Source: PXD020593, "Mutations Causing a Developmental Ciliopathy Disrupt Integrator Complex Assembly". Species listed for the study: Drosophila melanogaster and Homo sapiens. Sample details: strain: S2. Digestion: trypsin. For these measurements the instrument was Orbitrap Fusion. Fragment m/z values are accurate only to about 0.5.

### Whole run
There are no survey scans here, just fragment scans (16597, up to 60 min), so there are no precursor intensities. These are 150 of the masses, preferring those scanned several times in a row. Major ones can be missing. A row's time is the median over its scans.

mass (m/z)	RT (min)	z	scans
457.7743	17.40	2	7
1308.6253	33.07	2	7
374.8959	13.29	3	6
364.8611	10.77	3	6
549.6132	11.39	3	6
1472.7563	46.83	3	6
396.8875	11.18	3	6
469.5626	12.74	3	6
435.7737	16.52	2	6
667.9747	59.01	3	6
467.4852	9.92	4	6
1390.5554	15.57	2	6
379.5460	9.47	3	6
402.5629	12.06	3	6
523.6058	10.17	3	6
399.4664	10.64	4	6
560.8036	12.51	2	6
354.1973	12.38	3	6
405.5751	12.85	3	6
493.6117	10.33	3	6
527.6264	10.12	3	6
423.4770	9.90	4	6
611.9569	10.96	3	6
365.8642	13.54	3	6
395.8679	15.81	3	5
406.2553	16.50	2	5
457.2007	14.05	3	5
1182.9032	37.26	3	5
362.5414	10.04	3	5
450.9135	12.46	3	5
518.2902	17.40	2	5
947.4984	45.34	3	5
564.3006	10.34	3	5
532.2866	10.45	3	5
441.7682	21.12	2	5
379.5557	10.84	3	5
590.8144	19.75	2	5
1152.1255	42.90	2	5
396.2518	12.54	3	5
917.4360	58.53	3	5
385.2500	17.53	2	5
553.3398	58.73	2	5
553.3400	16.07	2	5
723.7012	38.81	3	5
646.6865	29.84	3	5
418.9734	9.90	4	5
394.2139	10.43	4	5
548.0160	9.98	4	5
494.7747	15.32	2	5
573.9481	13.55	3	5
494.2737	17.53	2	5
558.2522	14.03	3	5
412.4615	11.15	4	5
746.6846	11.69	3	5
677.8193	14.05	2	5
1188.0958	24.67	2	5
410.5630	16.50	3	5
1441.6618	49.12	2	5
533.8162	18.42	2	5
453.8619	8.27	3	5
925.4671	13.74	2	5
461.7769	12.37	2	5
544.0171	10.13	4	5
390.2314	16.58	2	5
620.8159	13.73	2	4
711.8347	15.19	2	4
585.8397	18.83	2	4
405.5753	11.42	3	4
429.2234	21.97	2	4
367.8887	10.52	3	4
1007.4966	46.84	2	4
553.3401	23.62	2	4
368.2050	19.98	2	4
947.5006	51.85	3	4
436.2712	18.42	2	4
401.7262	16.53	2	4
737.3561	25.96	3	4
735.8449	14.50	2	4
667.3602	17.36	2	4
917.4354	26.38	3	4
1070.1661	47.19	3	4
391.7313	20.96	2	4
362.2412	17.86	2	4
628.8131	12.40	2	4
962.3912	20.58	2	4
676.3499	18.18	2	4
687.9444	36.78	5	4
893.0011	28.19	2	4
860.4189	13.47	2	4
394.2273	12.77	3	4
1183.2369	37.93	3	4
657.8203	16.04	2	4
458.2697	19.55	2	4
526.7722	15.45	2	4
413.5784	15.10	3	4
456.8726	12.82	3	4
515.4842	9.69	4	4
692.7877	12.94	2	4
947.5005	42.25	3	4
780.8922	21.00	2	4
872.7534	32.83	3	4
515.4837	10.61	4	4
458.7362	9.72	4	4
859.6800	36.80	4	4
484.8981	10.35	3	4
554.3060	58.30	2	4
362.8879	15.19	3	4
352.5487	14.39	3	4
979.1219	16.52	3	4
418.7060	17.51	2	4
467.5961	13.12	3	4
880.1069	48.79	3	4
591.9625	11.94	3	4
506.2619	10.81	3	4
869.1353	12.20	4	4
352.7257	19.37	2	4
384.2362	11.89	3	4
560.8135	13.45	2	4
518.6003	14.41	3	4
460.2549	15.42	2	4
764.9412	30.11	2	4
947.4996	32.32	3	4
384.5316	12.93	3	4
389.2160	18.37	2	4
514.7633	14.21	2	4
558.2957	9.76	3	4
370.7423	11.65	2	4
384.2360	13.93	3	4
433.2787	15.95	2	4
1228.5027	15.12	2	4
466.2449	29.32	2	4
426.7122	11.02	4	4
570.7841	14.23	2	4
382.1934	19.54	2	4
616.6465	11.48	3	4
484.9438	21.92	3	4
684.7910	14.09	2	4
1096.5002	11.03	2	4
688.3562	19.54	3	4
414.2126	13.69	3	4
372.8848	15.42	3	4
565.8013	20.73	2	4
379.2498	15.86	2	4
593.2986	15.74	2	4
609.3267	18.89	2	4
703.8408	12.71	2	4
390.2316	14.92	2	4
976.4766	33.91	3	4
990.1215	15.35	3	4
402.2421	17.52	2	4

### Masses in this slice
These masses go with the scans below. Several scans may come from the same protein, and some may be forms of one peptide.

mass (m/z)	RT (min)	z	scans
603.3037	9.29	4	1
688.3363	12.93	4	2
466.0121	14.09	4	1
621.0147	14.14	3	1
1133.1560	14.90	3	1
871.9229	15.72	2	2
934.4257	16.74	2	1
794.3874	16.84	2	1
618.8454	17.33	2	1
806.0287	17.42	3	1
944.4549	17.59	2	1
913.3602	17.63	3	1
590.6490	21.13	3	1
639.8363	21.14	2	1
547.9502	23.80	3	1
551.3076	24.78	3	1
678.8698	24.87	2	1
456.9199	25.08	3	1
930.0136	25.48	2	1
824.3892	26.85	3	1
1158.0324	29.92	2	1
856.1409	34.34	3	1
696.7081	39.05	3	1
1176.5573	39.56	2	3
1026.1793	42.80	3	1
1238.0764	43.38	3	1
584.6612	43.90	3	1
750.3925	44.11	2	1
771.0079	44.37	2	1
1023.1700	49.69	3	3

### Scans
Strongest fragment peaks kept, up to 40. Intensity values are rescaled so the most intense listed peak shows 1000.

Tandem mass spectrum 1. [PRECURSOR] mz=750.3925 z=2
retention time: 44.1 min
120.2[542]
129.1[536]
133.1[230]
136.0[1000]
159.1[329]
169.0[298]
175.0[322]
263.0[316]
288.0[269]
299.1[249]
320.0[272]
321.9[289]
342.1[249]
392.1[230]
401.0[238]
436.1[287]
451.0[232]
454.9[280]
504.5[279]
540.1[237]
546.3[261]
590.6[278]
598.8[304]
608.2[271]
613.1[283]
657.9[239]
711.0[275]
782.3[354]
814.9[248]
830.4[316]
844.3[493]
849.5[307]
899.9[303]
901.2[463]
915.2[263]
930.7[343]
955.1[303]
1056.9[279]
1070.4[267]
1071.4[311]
Peak identities: nothing assigned
Possible sequences: no confident match

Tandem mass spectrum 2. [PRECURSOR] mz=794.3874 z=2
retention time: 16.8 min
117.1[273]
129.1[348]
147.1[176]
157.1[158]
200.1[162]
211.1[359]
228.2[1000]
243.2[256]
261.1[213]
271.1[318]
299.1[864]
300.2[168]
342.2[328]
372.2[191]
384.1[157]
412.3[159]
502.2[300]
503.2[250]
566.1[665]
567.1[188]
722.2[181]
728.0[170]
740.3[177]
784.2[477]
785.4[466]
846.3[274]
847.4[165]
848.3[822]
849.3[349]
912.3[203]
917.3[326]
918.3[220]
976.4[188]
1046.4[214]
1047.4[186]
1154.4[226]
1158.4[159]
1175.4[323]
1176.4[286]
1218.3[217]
Peak identities:
y4: 566.1
y7: 848.3
y8: 976.4
y11: 1218.3
b4: 271.1
b9: 740.3
y1-H2O: 157.1
b9-H2O: 722.2
a4: 243.2
a5: 342.2
y4 M+1: 567.1
y7 M+1: 849.3
Possible sequences:
  GGVGVGGQQPGQPFM(ox)R (probable, 90%)
  VQALEEANNDLENK selected as M+1 (unlikely, 5%)
From: Mediator of RNA polymerase II transcription subunit 15 (MED15, Q9Y149)

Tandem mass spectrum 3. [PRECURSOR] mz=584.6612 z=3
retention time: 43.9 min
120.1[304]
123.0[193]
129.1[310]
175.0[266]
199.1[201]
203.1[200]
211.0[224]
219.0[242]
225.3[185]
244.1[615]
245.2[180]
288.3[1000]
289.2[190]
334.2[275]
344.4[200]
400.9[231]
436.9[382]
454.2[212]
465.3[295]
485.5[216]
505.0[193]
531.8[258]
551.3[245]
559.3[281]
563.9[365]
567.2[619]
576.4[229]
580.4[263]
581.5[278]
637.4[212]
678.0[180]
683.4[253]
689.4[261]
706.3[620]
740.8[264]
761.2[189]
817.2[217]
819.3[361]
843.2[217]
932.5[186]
Peak identities:
y1: 175.0
y2: 288.3
y5: 559.3
y7: 819.3
y10 2+: 580.4
y11 2+: 637.4
y4-H2O: 454.2
y8-H2O 2+: 465.3
a2: 203.1
y6-NH3 or b6-NH3: 689.4
y6 or b6: 706.3
imm F: 120.1
Possible sequences:
  TEFTNLVQLFSALIR (confident, 99%)
From: Mediator of RNA polymerase II transcription subunit 12 (kto, Q9VW47)

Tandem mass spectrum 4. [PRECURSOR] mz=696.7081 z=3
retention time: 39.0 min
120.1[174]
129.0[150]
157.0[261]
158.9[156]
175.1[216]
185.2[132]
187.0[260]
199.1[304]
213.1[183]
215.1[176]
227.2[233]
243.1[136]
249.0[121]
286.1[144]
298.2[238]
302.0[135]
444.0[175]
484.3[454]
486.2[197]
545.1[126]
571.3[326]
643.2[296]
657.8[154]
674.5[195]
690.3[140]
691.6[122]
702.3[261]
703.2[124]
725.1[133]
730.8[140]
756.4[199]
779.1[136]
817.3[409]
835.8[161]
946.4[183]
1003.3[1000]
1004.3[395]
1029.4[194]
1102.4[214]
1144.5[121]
Peak identities:
y1: 175.1
y4: 484.3
y5: 571.3
y5 2+: 286.1
y6: 702.3
y7: 817.3
y8: 946.4
y9: 1003.3
y10: 1102.4
b2: 227.2
b3: 298.2
b6: 643.2
b7: 756.4
y1-H2O: 157.0
y12-H2O 2+: 657.8
a2: 199.1
y6 M+1: 703.2
y9 M+1: 1004.3
Possible sequences:
  IIAITMLETVGEDMSPLVR (confident, 99%)
From: MIP06744p (raptor-RA, C3KKC3)

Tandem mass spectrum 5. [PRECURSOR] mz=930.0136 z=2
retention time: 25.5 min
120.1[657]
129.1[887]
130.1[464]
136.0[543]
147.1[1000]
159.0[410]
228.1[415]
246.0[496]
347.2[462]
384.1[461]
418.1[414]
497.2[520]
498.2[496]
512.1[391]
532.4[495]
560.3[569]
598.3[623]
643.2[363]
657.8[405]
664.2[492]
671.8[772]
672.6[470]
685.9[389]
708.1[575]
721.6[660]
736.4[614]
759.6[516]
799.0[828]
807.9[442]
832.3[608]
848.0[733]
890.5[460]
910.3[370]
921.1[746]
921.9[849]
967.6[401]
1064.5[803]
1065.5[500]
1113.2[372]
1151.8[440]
Peak identities:
y1: 147.1
y2: 246.0
y3: 347.2
y4: 418.1
y6: 664.2
y8: 910.3
y9: 967.6
b2: 228.1
b3: 384.1
b4: 497.2
b7: 736.4
b11: 1064.5
precursor-H2O 2+: 921.1
imm F: 120.1
b11 M+1: 1065.5
Possible sequences:
  LNRLPAAGVGDMFVATVK (confident, 99%)
From: Large ribosomal subunit protein uL14 (RpL23, P48159)

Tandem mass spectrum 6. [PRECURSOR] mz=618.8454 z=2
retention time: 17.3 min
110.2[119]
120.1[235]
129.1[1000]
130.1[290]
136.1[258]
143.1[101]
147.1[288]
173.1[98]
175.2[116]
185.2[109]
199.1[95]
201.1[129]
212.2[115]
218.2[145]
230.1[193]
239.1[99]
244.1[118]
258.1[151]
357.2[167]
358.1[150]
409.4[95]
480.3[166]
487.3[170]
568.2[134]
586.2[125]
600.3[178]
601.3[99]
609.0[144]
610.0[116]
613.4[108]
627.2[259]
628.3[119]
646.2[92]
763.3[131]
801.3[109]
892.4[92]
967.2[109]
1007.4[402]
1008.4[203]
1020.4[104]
Peak identities:
y1: 147.1
y2: 218.2
y5: 487.3
y5 2+: 244.1
y6: 600.3
y7: 763.3
y8: 892.4
y9: 1007.4
y10 2+: 568.2
b2: 230.1
y1-H2O: 129.1
y2-NH3: 201.1
b2-H2O: 212.2
imm Y: 136.1
y9 M+1: 1008.4
Possible sequences:
  TKDEYLGLVAK (confident, 99%)
From: Mediator of RNA polymerase II transcription subunit 15 (MED15, Q9Y149)

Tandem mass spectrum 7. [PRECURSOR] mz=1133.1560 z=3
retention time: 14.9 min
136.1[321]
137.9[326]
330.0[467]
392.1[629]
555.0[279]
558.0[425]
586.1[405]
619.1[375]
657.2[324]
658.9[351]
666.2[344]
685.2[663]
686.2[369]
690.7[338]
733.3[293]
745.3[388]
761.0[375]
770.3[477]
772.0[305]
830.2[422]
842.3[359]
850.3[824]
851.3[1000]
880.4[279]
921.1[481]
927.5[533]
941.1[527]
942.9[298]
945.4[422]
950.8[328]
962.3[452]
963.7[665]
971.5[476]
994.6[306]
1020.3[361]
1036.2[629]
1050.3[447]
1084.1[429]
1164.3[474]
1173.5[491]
Peak identities:
y7: 619.1
y10: 850.3
y12: 1050.3
y13: 1164.3
y21 2+: 941.1
b2 2+: 136.1
b5: 586.1
b6: 685.2
b6 M+1: 686.2
Possible sequences:
  RNESVVNNGSSLEMGGNESNSANEASGSGGGSGER (probable, 90%)
From: Inhibitor of growth protein (Dmel\CG7379, Q9VEF5)

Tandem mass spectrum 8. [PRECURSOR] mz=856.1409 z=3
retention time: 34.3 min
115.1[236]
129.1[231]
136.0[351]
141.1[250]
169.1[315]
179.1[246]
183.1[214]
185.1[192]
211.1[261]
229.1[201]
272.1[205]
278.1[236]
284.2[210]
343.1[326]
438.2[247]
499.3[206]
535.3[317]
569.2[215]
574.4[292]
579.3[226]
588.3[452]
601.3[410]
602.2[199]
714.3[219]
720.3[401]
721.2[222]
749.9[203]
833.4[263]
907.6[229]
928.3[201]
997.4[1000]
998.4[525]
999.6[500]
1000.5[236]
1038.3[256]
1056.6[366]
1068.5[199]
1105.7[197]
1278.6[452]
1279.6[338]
Peak identities:
y5: 601.3
y6: 714.3
y9: 997.4
y9 2+: 499.3
y10: 1068.5
y10 2+: 535.3
y12: 1278.6
y20 2+: 1056.6
b2: 169.1
b4: 343.1
b6: 569.2
b11: 1038.3
b12 2+: 588.3
b15 2+: 749.9
b5-H2O: 438.2
b12-H2O 2+: 579.3
a2: 141.1
y5 M+1: 602.2
y9 M+1: 998.4
y12 M+1: 1279.6
Possible sequences:
  APSSLLGSPLDHLPLAPSVLPMPTR (probable, 90%)
From: Mediator of RNA polymerase II transcription subunit 12 (kto, Q9VW47)

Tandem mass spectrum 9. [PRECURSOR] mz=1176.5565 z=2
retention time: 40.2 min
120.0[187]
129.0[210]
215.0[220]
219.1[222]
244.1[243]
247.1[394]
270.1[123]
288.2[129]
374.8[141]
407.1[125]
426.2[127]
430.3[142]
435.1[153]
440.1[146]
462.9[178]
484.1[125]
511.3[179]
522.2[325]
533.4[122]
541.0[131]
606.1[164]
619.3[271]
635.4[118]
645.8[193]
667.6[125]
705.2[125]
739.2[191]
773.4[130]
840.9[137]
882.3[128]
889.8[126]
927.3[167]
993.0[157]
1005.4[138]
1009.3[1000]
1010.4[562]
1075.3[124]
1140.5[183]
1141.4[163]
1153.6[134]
Peak identities:
y2: 288.2
y3: 435.1
y4: 522.2
y5: 635.4
y8: 1009.3
y9: 1140.5
b2: 247.1
b6: 705.2
y2-H2O: 270.1
a2: 219.1
imm F: 120.0
y8 M+1: 1010.4
y9 M+1: 1141.4
Possible sequences:
  VFITDEFNDMMPNYLSFIR (probable, 90%)
From: Heat shock protein 83 (Gp93, Q9VAY2)

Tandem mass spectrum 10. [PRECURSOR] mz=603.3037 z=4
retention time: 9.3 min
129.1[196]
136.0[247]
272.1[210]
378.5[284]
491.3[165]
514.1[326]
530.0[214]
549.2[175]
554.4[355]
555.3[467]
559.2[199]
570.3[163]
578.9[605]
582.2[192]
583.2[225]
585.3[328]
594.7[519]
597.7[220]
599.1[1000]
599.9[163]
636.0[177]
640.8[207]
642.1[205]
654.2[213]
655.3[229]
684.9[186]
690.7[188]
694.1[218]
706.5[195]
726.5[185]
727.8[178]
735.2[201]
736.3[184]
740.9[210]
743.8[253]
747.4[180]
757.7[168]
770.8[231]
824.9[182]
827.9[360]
Peak identities:
y2: 272.1
y4: 514.1
y5: 642.1
y10 2+: 578.9
b13 2+: 735.2
b14 2+: 770.8
b15 2+: 827.9
imm Y: 136.0
Possible sequences:
  GPMRPNQGYRPQSANNQNKPR (probable, 90%)
From: Trailer hitch, isoform H (tral, M9PF20)

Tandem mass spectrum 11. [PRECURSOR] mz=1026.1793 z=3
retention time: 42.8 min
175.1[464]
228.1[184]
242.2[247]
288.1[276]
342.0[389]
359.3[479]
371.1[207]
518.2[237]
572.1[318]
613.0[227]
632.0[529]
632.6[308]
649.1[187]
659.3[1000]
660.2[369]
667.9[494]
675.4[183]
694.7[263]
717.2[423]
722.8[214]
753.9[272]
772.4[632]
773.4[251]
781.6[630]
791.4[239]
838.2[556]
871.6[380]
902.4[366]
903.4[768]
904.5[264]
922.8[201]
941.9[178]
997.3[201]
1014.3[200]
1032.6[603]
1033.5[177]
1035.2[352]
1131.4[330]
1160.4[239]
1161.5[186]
Peak identities:
y1: 175.1
y2: 288.1
y3: 359.3
y5: 572.1
y6: 659.3
y7: 772.4
y8: 903.4
y10: 1160.4
b6: 649.1
b10 2+: 518.2
b13 2+: 667.9
b14 2+: 717.2
b15 2+: 781.6
b16 2+: 838.2
b17 2+: 902.4
b19-H2O 2+: 1014.3
a4: 371.1
y6 M+1: 660.2
y7 M+1: 773.4
y8 M+1: 904.5
y10 M+1: 1161.5
Possible sequences:
  PADDHLAAEDLDAVQLELEQMLSNVALR (confident, 99%)
From: LD25551p (CG7098-RA, B3DN52)

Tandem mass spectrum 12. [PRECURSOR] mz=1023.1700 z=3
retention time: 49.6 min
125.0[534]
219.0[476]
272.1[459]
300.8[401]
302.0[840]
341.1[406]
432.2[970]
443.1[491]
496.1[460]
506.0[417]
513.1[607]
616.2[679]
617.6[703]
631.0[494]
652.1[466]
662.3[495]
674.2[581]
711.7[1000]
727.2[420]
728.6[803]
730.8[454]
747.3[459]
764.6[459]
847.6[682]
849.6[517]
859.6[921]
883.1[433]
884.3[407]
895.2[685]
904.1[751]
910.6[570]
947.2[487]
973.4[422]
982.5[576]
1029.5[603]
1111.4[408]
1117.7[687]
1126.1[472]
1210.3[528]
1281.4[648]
Peak identities: nothing assigned
Possible sequences: no peptide assigned

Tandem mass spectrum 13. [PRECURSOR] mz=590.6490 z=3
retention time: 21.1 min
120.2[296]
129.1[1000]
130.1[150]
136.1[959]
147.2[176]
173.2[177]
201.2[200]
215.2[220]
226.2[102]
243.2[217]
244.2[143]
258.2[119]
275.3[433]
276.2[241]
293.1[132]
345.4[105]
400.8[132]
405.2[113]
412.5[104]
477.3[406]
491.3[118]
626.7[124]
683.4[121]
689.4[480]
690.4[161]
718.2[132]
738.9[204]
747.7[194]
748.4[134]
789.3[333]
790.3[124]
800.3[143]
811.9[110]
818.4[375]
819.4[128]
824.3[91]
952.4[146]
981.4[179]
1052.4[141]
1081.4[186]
Peak identities:
y1: 147.2
y2: 275.3
y4: 477.3
y6: 689.4
y7: 818.4
y8: 981.4
y8 2+: 491.3
y9: 1052.4
y11 2+: 626.7
y12 2+: 683.4
y13 2+: 747.7
y14 2+: 811.9
b3: 405.2
b6: 718.2
b7: 789.3
b8: 952.4
b9: 1081.4
y1-H2O: 129.1
y7-H2O: 800.3
y7-H2O 2+: 400.8
y13-H2O 2+: 738.9
y6 2+ or y9-H2O 3+: 345.4
imm Y: 136.1
y6 M+1: 690.4
b7 M+1: 790.3
y7 M+1: 819.4
Possible sequences:
  FKEIAEAYEVLSDKK (confident, 99%)
From: DnaJ protein homolog 1 (DnaJ-1, Q24133)

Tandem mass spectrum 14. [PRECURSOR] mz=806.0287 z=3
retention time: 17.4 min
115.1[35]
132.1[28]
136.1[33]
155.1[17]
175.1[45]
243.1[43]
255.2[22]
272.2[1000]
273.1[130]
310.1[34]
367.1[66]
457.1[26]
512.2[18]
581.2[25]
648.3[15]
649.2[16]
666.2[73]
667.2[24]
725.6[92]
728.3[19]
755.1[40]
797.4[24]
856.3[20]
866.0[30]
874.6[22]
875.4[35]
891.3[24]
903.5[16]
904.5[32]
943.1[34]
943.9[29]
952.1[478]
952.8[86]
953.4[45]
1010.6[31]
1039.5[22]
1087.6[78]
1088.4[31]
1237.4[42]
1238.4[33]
Peak identities:
y1: 175.1
y2: 272.2
y5: 581.2
y6: 728.3
y7: 856.3
y13 2+: 755.1
y17 2+: 904.5
y19 2+: 1010.6
y20 2+: 1039.5
y21 2+: 1087.6
y21 3+: 725.6
b2: 115.1
b3: 243.1
b8: 666.2
y2-NH3: 255.2
y18-H2O 2+: 952.8
b11-NH3: 891.3
imm Y: 136.1
b8 M+1: 667.2
Possible sequences:
  GGQPGPDGGGQPGAYTYQFHGDPR (confident, 98%)
From: DnaJ protein homolog 1 (DnaJ-1, Q24133)

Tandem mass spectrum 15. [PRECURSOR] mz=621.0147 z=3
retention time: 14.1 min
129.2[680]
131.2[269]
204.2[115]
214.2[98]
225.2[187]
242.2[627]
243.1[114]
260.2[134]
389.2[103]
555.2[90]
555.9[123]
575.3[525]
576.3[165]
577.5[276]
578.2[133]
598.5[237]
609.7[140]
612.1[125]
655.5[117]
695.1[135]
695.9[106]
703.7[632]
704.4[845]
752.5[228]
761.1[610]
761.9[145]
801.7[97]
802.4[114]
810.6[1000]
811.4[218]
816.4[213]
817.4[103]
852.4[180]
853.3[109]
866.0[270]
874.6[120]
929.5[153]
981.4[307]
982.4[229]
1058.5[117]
Peak identities:
y5: 575.3
y7: 816.4
y8: 929.5
y9: 1058.5
y10 2+: 598.5
y11 2+: 655.5
y13 2+: 761.1
y14 2+: 810.6
y15 2+: 874.6
b2: 242.2
y14-H2O 2+: 801.7
b2-NH3: 225.2
a2: 214.2
y12 2+ or y6: 703.7
y5 M+1: 576.3
y7 M+1: 817.4
Possible sequences:
  IQVNPNHEIIKPTTTR (confident, 99%)
From: DnaJ protein homolog 1 (DnaJ-1, Q24133)

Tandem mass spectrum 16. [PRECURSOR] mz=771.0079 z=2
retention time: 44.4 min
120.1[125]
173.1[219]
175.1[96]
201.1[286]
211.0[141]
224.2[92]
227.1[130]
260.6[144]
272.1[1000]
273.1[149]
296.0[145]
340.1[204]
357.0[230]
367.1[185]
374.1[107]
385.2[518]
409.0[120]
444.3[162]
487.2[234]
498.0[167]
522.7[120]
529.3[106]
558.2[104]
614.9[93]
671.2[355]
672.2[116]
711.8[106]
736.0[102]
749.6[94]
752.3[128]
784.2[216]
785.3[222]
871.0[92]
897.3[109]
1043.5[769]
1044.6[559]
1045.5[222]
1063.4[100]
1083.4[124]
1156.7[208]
Peak identities:
y4: 444.3
y9: 1043.5
y10: 1156.7
y12 2+: 671.2
b2: 201.1
b3: 272.1
b4: 385.2
b4-H2O: 367.1
a2: 173.1
y9 M+1: 1044.6
Possible sequences:
  SLALLPLYILALLK (probable, 90%)
From: Secretory 24AB, isoform A (Sec24AB, A1Z813)

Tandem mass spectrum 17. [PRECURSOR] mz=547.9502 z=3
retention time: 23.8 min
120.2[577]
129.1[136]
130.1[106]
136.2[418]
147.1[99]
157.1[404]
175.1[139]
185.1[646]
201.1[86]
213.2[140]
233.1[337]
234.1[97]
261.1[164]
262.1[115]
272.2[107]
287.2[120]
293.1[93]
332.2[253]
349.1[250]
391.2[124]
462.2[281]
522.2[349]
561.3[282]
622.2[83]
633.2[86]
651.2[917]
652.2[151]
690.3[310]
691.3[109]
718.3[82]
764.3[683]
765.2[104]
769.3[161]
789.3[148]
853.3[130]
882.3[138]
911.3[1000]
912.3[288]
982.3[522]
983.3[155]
Compared with scan 13, the neutral mass is about 128.10 Da lighter. Shared peaks include scan 13's b6, b7 and y1. Shifted by that mass: scan 13's y4 to 349.1 (y3 here), y6 to 561.3 (y5 here), y7 to 690.3 (y6 here), y8 to 853.3 (y7 here).
Peak identities:
y1: 147.1
y2: 262.1
y3: 349.1
y3 2+: 175.1
y4: 462.2
y5: 561.3
y6: 690.3
y7: 853.3
b6: 718.3
b7: 789.3
y1-H2O: 129.1
y3-NH3: 332.2
imm F: 120.2
imm Y: 136.2
y6 M+1: 691.3
Possible sequences:
  FKEIAEAYEVLSDK (confident, 99%)
From: DnaJ protein homolog 1 (DnaJ-1, Q24133)

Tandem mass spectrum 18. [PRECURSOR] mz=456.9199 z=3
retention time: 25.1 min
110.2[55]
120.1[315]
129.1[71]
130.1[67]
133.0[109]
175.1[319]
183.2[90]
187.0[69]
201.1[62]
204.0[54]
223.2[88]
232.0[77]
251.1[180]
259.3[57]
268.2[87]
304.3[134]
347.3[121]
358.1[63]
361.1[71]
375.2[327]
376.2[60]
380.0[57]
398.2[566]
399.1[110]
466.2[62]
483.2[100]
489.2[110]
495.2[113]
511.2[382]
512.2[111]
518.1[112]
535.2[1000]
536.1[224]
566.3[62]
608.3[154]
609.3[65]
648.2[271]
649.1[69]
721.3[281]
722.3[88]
Peak identities:
y1: 175.1
y3: 375.2
y4: 535.2
y4 2+: 268.2
y5: 648.2
b3: 398.2
b4: 511.2
b5: 608.3
b6: 721.3
b6 2+: 361.1
y3-NH3: 358.1
y4-NH3: 518.1
a4: 483.2
b8-H2O 2+ or b8-NH3 2+: 489.2
imm F: 120.1
y3 M+1: 376.2
b3 M+1: 399.1
b4 M+1: 512.2
y4 M+1: 536.1
b5 M+1: 609.3
y5 M+1: 649.1
b6 M+1: 722.3
Possible sequences:
  FIHIPLIC(cam)AER (confident, 99%)
From: Signal recognition particle subunit SRP68 (Srp68, Q9VSS2)

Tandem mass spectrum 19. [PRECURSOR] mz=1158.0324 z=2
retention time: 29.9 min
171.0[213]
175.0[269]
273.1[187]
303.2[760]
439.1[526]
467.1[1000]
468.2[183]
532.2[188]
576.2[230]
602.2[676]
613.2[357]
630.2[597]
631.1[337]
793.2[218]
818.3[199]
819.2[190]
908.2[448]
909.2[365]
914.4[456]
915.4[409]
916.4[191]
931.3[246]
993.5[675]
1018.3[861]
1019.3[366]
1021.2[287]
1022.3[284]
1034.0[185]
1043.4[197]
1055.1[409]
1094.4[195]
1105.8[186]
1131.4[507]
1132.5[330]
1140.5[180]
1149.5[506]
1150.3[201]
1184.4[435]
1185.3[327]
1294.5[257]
Peak identities:
y1: 175.0
y3: 303.2
y6: 576.2
y8: 818.3
y9: 931.3
y10: 1018.3
y11: 1131.4
y12: 1294.5
y17 2+: 993.5
b4: 467.1
b5: 630.2
b6: 793.2
b7: 908.2
b8: 1021.2
b9: 1184.4
a4: 439.1
a5: 602.2
y9-NH3 or b15 2+: 914.4
b4 M+1: 468.2
y10 M+1: 1019.3
y11 M+1: 1132.5
b9 M+1: 1185.3
Possible sequences:
  DVDHYYDLYLSLQNSADAGR (confident, 99%)
From: Inhibitor of growth protein (Dmel\CG7379, Q9VEF5)

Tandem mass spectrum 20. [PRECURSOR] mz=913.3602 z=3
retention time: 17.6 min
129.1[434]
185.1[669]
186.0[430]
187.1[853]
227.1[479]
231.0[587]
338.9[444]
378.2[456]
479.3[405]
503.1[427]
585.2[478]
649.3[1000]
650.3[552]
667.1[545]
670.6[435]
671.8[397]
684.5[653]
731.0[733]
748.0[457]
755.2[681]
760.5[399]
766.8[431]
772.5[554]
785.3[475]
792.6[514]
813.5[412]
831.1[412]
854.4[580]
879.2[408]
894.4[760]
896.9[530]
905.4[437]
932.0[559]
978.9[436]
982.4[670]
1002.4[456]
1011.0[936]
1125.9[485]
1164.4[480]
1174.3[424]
Peak identities:
y4: 585.2
y5: 684.5
y6: 755.2
y7: 854.4
y13 2+: 785.3
y17 2+: 982.4
y20 2+: 1125.9
b2: 231.0
y1-H2O: 129.1
Possible sequences:
  DDSGNETGAGEHEPEEDDVAVC(cam)YDK (probable, 90%)
From: Trailer hitch, isoform H (tral, M9PF20)

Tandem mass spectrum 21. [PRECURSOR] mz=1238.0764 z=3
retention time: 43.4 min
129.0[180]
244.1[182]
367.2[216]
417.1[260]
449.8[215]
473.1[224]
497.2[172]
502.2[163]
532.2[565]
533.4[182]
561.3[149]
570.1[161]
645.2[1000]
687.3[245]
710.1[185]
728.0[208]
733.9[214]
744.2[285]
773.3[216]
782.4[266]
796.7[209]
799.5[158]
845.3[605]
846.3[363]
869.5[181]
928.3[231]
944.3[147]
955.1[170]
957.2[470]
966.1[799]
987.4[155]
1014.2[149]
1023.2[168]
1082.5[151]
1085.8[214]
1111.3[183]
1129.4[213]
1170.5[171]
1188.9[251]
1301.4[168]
Peak identities: nothing assigned
Possible sequences: not identified

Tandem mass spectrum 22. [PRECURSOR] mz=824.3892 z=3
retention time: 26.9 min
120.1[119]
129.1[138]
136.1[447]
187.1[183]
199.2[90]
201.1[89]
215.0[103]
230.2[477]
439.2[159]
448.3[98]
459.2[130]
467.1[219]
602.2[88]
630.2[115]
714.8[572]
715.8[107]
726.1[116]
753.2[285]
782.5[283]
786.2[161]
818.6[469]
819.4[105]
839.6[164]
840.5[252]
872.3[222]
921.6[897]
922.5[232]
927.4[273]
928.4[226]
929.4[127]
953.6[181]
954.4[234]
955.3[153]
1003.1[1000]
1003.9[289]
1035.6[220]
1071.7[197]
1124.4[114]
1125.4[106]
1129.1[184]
Compared with scan 19, the neutral mass is about 156.10 Da heavier. Recurring here: scan 19's b4 and b5. Shifted by that mass, divided by the ion's charge: scan 19's y3 to 459.2 (y4 here), y17 2+ to 1071.7 (y18 2+ here).
Peak identities:
y4: 459.2
y4 2+: 230.2
y13 2+: 726.1
y14 2+: 782.5
y16 2+: 921.6
y17 2+: 1003.1
y18 2+: 1071.7
y18 3+: 714.8
y19 2+: 1129.1
y19 3+: 753.2
y20 3+: 786.2
b2: 215.0
b4: 467.1
b5: 630.2
a2: 187.1
a4: 439.2
a5: 602.2
precursor-H2O 3+: 818.6
imm Y: 136.1
Possible sequences:
  DVDHYYDLYLSLQNSADAGRR (probable, 90%)
From: Inhibitor of growth protein (Dmel\CG7379, Q9VEF5)

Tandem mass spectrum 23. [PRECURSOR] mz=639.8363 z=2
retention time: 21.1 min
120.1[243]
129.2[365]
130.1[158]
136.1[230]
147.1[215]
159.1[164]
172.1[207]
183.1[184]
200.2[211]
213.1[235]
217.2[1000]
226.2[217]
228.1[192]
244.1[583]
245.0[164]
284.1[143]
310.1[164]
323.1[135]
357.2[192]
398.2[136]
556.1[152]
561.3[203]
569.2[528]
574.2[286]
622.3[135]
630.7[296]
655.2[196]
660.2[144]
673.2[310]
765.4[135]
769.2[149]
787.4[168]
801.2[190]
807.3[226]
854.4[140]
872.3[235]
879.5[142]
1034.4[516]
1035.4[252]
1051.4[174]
Peak identities:
y1: 147.1
y2: 284.1
y3: 398.2
y4: 561.3
y5: 660.2
y6: 807.3
y9: 1034.4
y10 2+: 574.2
y1-H2O: 129.2
a2: 217.2
precursor-H2O 2+: 630.7
imm F: 120.1
imm Y: 136.1
y9 M+1: 1035.4
Possible sequences:
  MIGGLFVYNHK (confident, 99%)
From: Adaptor protein complex 2, mu subunit, isoform A (AP-2mu, O62530)

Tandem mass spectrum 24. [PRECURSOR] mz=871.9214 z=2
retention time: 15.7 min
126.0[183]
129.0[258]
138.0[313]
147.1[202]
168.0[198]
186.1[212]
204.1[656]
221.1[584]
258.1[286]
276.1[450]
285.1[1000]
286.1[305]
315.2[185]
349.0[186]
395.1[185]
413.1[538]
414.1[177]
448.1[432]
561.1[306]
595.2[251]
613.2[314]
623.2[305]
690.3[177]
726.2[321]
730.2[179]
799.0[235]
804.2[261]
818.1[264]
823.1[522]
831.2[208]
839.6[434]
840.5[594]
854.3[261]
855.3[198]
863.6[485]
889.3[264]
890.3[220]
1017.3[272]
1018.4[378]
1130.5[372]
Peak identities:
y1: 147.1
y2: 276.1
y4: 448.1
y5: 561.1
y6: 690.3
y8: 889.3
y9: 1017.3
y10: 1130.5
b2: 285.1
b3: 413.1
b5: 613.2
b6: 726.2
b7: 854.3
y1-H2O: 129.0
y2-H2O: 258.1
b3-H2O: 395.1
b5-H2O: 595.2
b3 M+1: 414.1
Possible sequences:
  M(ox)HQSLIQAQELGDEK (confident, 99%)
From: Inhibitor of growth protein (Dmel\CG7379, Q9VEF5)

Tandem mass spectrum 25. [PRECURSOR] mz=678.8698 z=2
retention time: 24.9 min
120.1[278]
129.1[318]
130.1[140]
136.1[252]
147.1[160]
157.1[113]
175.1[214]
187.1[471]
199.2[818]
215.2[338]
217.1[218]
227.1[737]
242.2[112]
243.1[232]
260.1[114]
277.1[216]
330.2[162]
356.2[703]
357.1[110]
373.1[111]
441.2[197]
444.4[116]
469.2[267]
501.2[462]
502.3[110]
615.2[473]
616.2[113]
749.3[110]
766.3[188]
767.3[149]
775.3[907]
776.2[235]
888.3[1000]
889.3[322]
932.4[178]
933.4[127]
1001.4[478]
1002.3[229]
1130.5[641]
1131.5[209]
Peak identities:
y1: 175.1
y4: 501.2
y5: 615.2
y6: 775.3
y7: 888.3
y8: 1001.4
y9: 1130.5
b2: 227.1
b3: 356.2
b4: 469.2
y1-H2O: 157.1
a2: 199.2
a4: 441.2
b3 M+1: 357.1
y4 M+1: 502.3
y5 M+1: 616.2
y6 M+1: 776.2
y7 M+1: 889.3
y8 M+1: 1002.3
y9 M+1: 1131.5
Possible sequences:
  LLEILC(cam)NPTQR (confident, 99%)
From: Mediator of RNA polymerase II transcription subunit 15 (MED15, Q9Y149)

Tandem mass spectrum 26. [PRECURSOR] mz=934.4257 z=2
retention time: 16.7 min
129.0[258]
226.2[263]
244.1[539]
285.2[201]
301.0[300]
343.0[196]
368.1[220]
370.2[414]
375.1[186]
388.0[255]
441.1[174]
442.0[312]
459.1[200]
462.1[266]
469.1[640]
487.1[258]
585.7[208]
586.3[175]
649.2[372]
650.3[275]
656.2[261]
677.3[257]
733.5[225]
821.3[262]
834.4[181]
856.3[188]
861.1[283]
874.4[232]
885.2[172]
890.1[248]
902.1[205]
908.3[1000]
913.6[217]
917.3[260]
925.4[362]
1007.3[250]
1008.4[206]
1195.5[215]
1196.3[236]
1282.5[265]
Peak identities:
y4: 375.1
y5: 462.1
y7: 677.3
y9: 821.3
y10: 908.3
y11: 1007.3
y13: 1195.5
y14: 1282.5
b2: 244.1
b3: 301.0
b4: 388.0
b5: 487.1
b6: 586.3
y1-H2O: 129.0
b4-H2O: 370.2
b5-H2O: 469.1
b7-NH3: 656.2
a5: 459.1
precursor-H2O 2+: 925.4
Possible sequences:
  NEGSVVSGMVSGSTNSGGNK (confident, 99%)
From: Chromatin modification-related protein MEAF6 (Eaf6, Q9VRN3)

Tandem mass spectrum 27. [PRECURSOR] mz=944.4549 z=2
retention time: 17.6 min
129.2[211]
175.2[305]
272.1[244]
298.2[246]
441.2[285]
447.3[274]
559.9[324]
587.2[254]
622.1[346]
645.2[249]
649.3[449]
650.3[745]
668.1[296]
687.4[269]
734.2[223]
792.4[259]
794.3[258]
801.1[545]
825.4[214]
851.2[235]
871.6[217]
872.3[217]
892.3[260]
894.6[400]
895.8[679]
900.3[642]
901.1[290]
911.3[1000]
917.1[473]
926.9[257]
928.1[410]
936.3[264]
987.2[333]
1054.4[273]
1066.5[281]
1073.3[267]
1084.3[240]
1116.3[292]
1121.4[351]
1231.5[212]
Peak identities:
y1: 175.2
y5: 447.3
y7: 645.2
y10: 900.3
y11: 987.2
y17 2+: 801.1
y18 2+: 851.2
Possible sequences:
  ADTPSSVDQSPSAVVGGTGR (probable, 90%)
From: Mediator of RNA polymerase II transcription subunit 12 (kto, Q9VW47)

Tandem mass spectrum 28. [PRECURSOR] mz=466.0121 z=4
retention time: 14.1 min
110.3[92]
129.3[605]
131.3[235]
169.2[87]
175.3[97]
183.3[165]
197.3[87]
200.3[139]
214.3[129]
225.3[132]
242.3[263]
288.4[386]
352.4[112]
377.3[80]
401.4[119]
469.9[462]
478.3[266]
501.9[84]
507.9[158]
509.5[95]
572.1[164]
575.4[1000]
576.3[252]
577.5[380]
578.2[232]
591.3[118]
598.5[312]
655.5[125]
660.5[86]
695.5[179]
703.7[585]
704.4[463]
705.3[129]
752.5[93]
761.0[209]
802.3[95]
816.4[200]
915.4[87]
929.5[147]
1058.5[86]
The same neutral mass as scan 15, in a different charge state and at about the same time. Recurring here: scan 15's b2, y5, y7, y8, y9, y10 2+, y11 2+ and y13 2+.
Peak identities:
y1: 175.3
y3: 377.3
y4: 478.3
y5: 575.4
y5 2+: 288.4
y6 2+: 352.4
y7: 816.4
y8: 929.5
y9: 1058.5
y10 2+: 598.5
y11 2+: 655.5
y12 3+: 469.9
y13 2+: 761.0
y13 3+: 507.9
b2: 242.3
a2: 214.3
y6 or y12 2+: 703.7
imm H: 110.3
y5 M+1: 576.3
Possible sequences:
  IQVNPNHEIIKPTTTR (confident, 99%)
From: DnaJ protein homolog 1 (DnaJ-1, Q24133)

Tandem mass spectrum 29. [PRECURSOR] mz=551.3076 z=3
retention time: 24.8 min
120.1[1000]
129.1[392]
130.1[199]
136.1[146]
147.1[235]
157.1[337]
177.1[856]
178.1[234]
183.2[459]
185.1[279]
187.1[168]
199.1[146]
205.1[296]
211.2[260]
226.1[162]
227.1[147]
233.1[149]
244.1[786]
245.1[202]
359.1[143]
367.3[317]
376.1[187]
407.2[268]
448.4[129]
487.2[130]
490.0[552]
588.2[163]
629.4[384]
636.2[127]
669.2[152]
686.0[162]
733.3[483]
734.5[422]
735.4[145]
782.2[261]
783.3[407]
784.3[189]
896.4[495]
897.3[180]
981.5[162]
Peak identities:
y1: 147.1
y2: 244.1
y3: 407.2
y5: 636.2
y6: 733.3
y8: 981.5
y10 2+: 629.4
y11 2+: 686.0
y12 3+: 490.0
b2: 185.1
y1-H2O: 129.1
y2-H2O: 226.1
a2: 157.1
y6 2+ or a4: 367.3
imm F: 120.1
imm Y: 136.1
Possible sequences:
  IAPIFETFPTKYPK (confident, 99%)
From: Thioredoxin-like protein TXL (Txl, Q7KMR7)

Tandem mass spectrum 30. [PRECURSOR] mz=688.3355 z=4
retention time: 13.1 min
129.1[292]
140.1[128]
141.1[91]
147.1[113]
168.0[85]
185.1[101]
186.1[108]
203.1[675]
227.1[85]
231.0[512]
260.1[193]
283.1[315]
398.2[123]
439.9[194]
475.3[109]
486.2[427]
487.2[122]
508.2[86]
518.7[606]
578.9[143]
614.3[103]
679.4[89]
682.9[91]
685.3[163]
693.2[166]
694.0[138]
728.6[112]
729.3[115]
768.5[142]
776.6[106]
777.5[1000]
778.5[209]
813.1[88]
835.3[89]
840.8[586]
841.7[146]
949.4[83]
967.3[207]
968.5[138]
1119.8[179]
Peak identities: nothing assigned
Possible sequences: no reliable match

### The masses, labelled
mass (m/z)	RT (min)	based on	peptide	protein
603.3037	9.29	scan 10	GPMRPNQGYRPQSANNQNKPR	tral
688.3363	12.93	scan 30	unknown	-
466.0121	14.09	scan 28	IQVNPNHEIIKPTTTR	DnaJ-1
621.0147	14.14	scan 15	IQVNPNHEIIKPTTTR	DnaJ-1
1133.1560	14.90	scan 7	RNESVVNNGSSLEMGGNESNSANEASGSGGGSGER	Inhibitor of growth protein (Q9VEF5)
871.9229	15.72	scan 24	M(ox)HQSLIQAQELGDEK	Inhibitor of growth protein (Q9VEF5)
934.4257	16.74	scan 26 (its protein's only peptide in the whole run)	NEGSVVSGMVSGSTNSGGNK	Eaf6 (rests on one peptide)
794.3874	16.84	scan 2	GGVGVGGQQPGQPFM(ox)R	MED15
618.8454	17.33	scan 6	TKDEYLGLVAK	MED15
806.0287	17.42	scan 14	GGQPGPDGGGQPGAYTYQFHGDPR	DnaJ-1
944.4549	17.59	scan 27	ADTPSSVDQSPSAVVGGTGR	kto
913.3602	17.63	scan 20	DDSGNETGAGEHEPEEDDVAVC(cam)YDK	tral
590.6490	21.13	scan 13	FKEIAEAYEVLSDKK	DnaJ-1
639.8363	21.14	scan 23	MIGGLFVYNHK	AP-2mu
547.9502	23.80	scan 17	FKEIAEAYEVLSDK	DnaJ-1
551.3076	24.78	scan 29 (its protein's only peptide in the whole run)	IAPIFETFPTKYPK	Txl (rests on one peptide)
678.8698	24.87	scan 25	LLEILC(cam)NPTQR	MED15
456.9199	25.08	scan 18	FIHIPLIC(cam)AER	Srp68
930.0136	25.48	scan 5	LNRLPAAGVGDMFVATVK	RpL23
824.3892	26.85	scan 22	DVDHYYDLYLSLQNSADAGRR	Inhibitor of growth protein (Q9VEF5)
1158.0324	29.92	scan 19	DVDHYYDLYLSLQNSADAGR	Inhibitor of growth protein (Q9VEF5)
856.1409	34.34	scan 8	APSSLLGSPLDHLPLAPSVLPMPTR	kto
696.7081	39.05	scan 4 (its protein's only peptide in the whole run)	IIAITMLETVGEDMSPLVR	raptor-RA (rests on one peptide)
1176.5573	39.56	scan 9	VFITDEFNDMMPNYLSFIR	Gp93
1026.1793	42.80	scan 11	PADDHLAAEDLDAVQLELEQMLSNVALR	LD25551p (B3DN52)
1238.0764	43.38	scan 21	unknown	-
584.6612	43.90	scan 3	TEFTNLVQLFSALIR	kto
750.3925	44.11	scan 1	unknown	-
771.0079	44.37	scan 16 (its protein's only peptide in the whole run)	SLALLPLYILALLK	Sec24AB (rests on one peptide)
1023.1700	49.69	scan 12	unknown	-

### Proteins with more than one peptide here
- Scans 2, 6 and 25: 3 peptides of Mediator of RNA polymerase II transcription subunit 15 (MED15, Q9Y149). These scans cover residues 46-56, 370-385 and 523-533 of its 749 residues.
- Scans 3, 8 and 27: 3 peptides of Mediator of RNA polymerase II transcription subunit 12 (kto, Q9VW47). These scans cover residues 480-504, 697-711 and 1899-1918 of its 2531 residues.
- Scans 7, 19, 22 and 24: 4 peptides of Inhibitor of growth protein (Dmel\CG7379, Q9VEF5). These scans cover residues 52-72, 79-93 and 236-270 of its 433 residues.
- Scans 10 and 20: 2 peptides of Trailer hitch, isoform H (tral, M9PF20). These scans cover residues 382-402 and 474-498 of its 657 residues.
- Scans 13, 14, 15, 17 and 28: 4 peptides of DnaJ protein homolog 1 (DnaJ-1, Q24133). These scans cover residues 45-59, 74-97 and 274-289 of its 334 residues.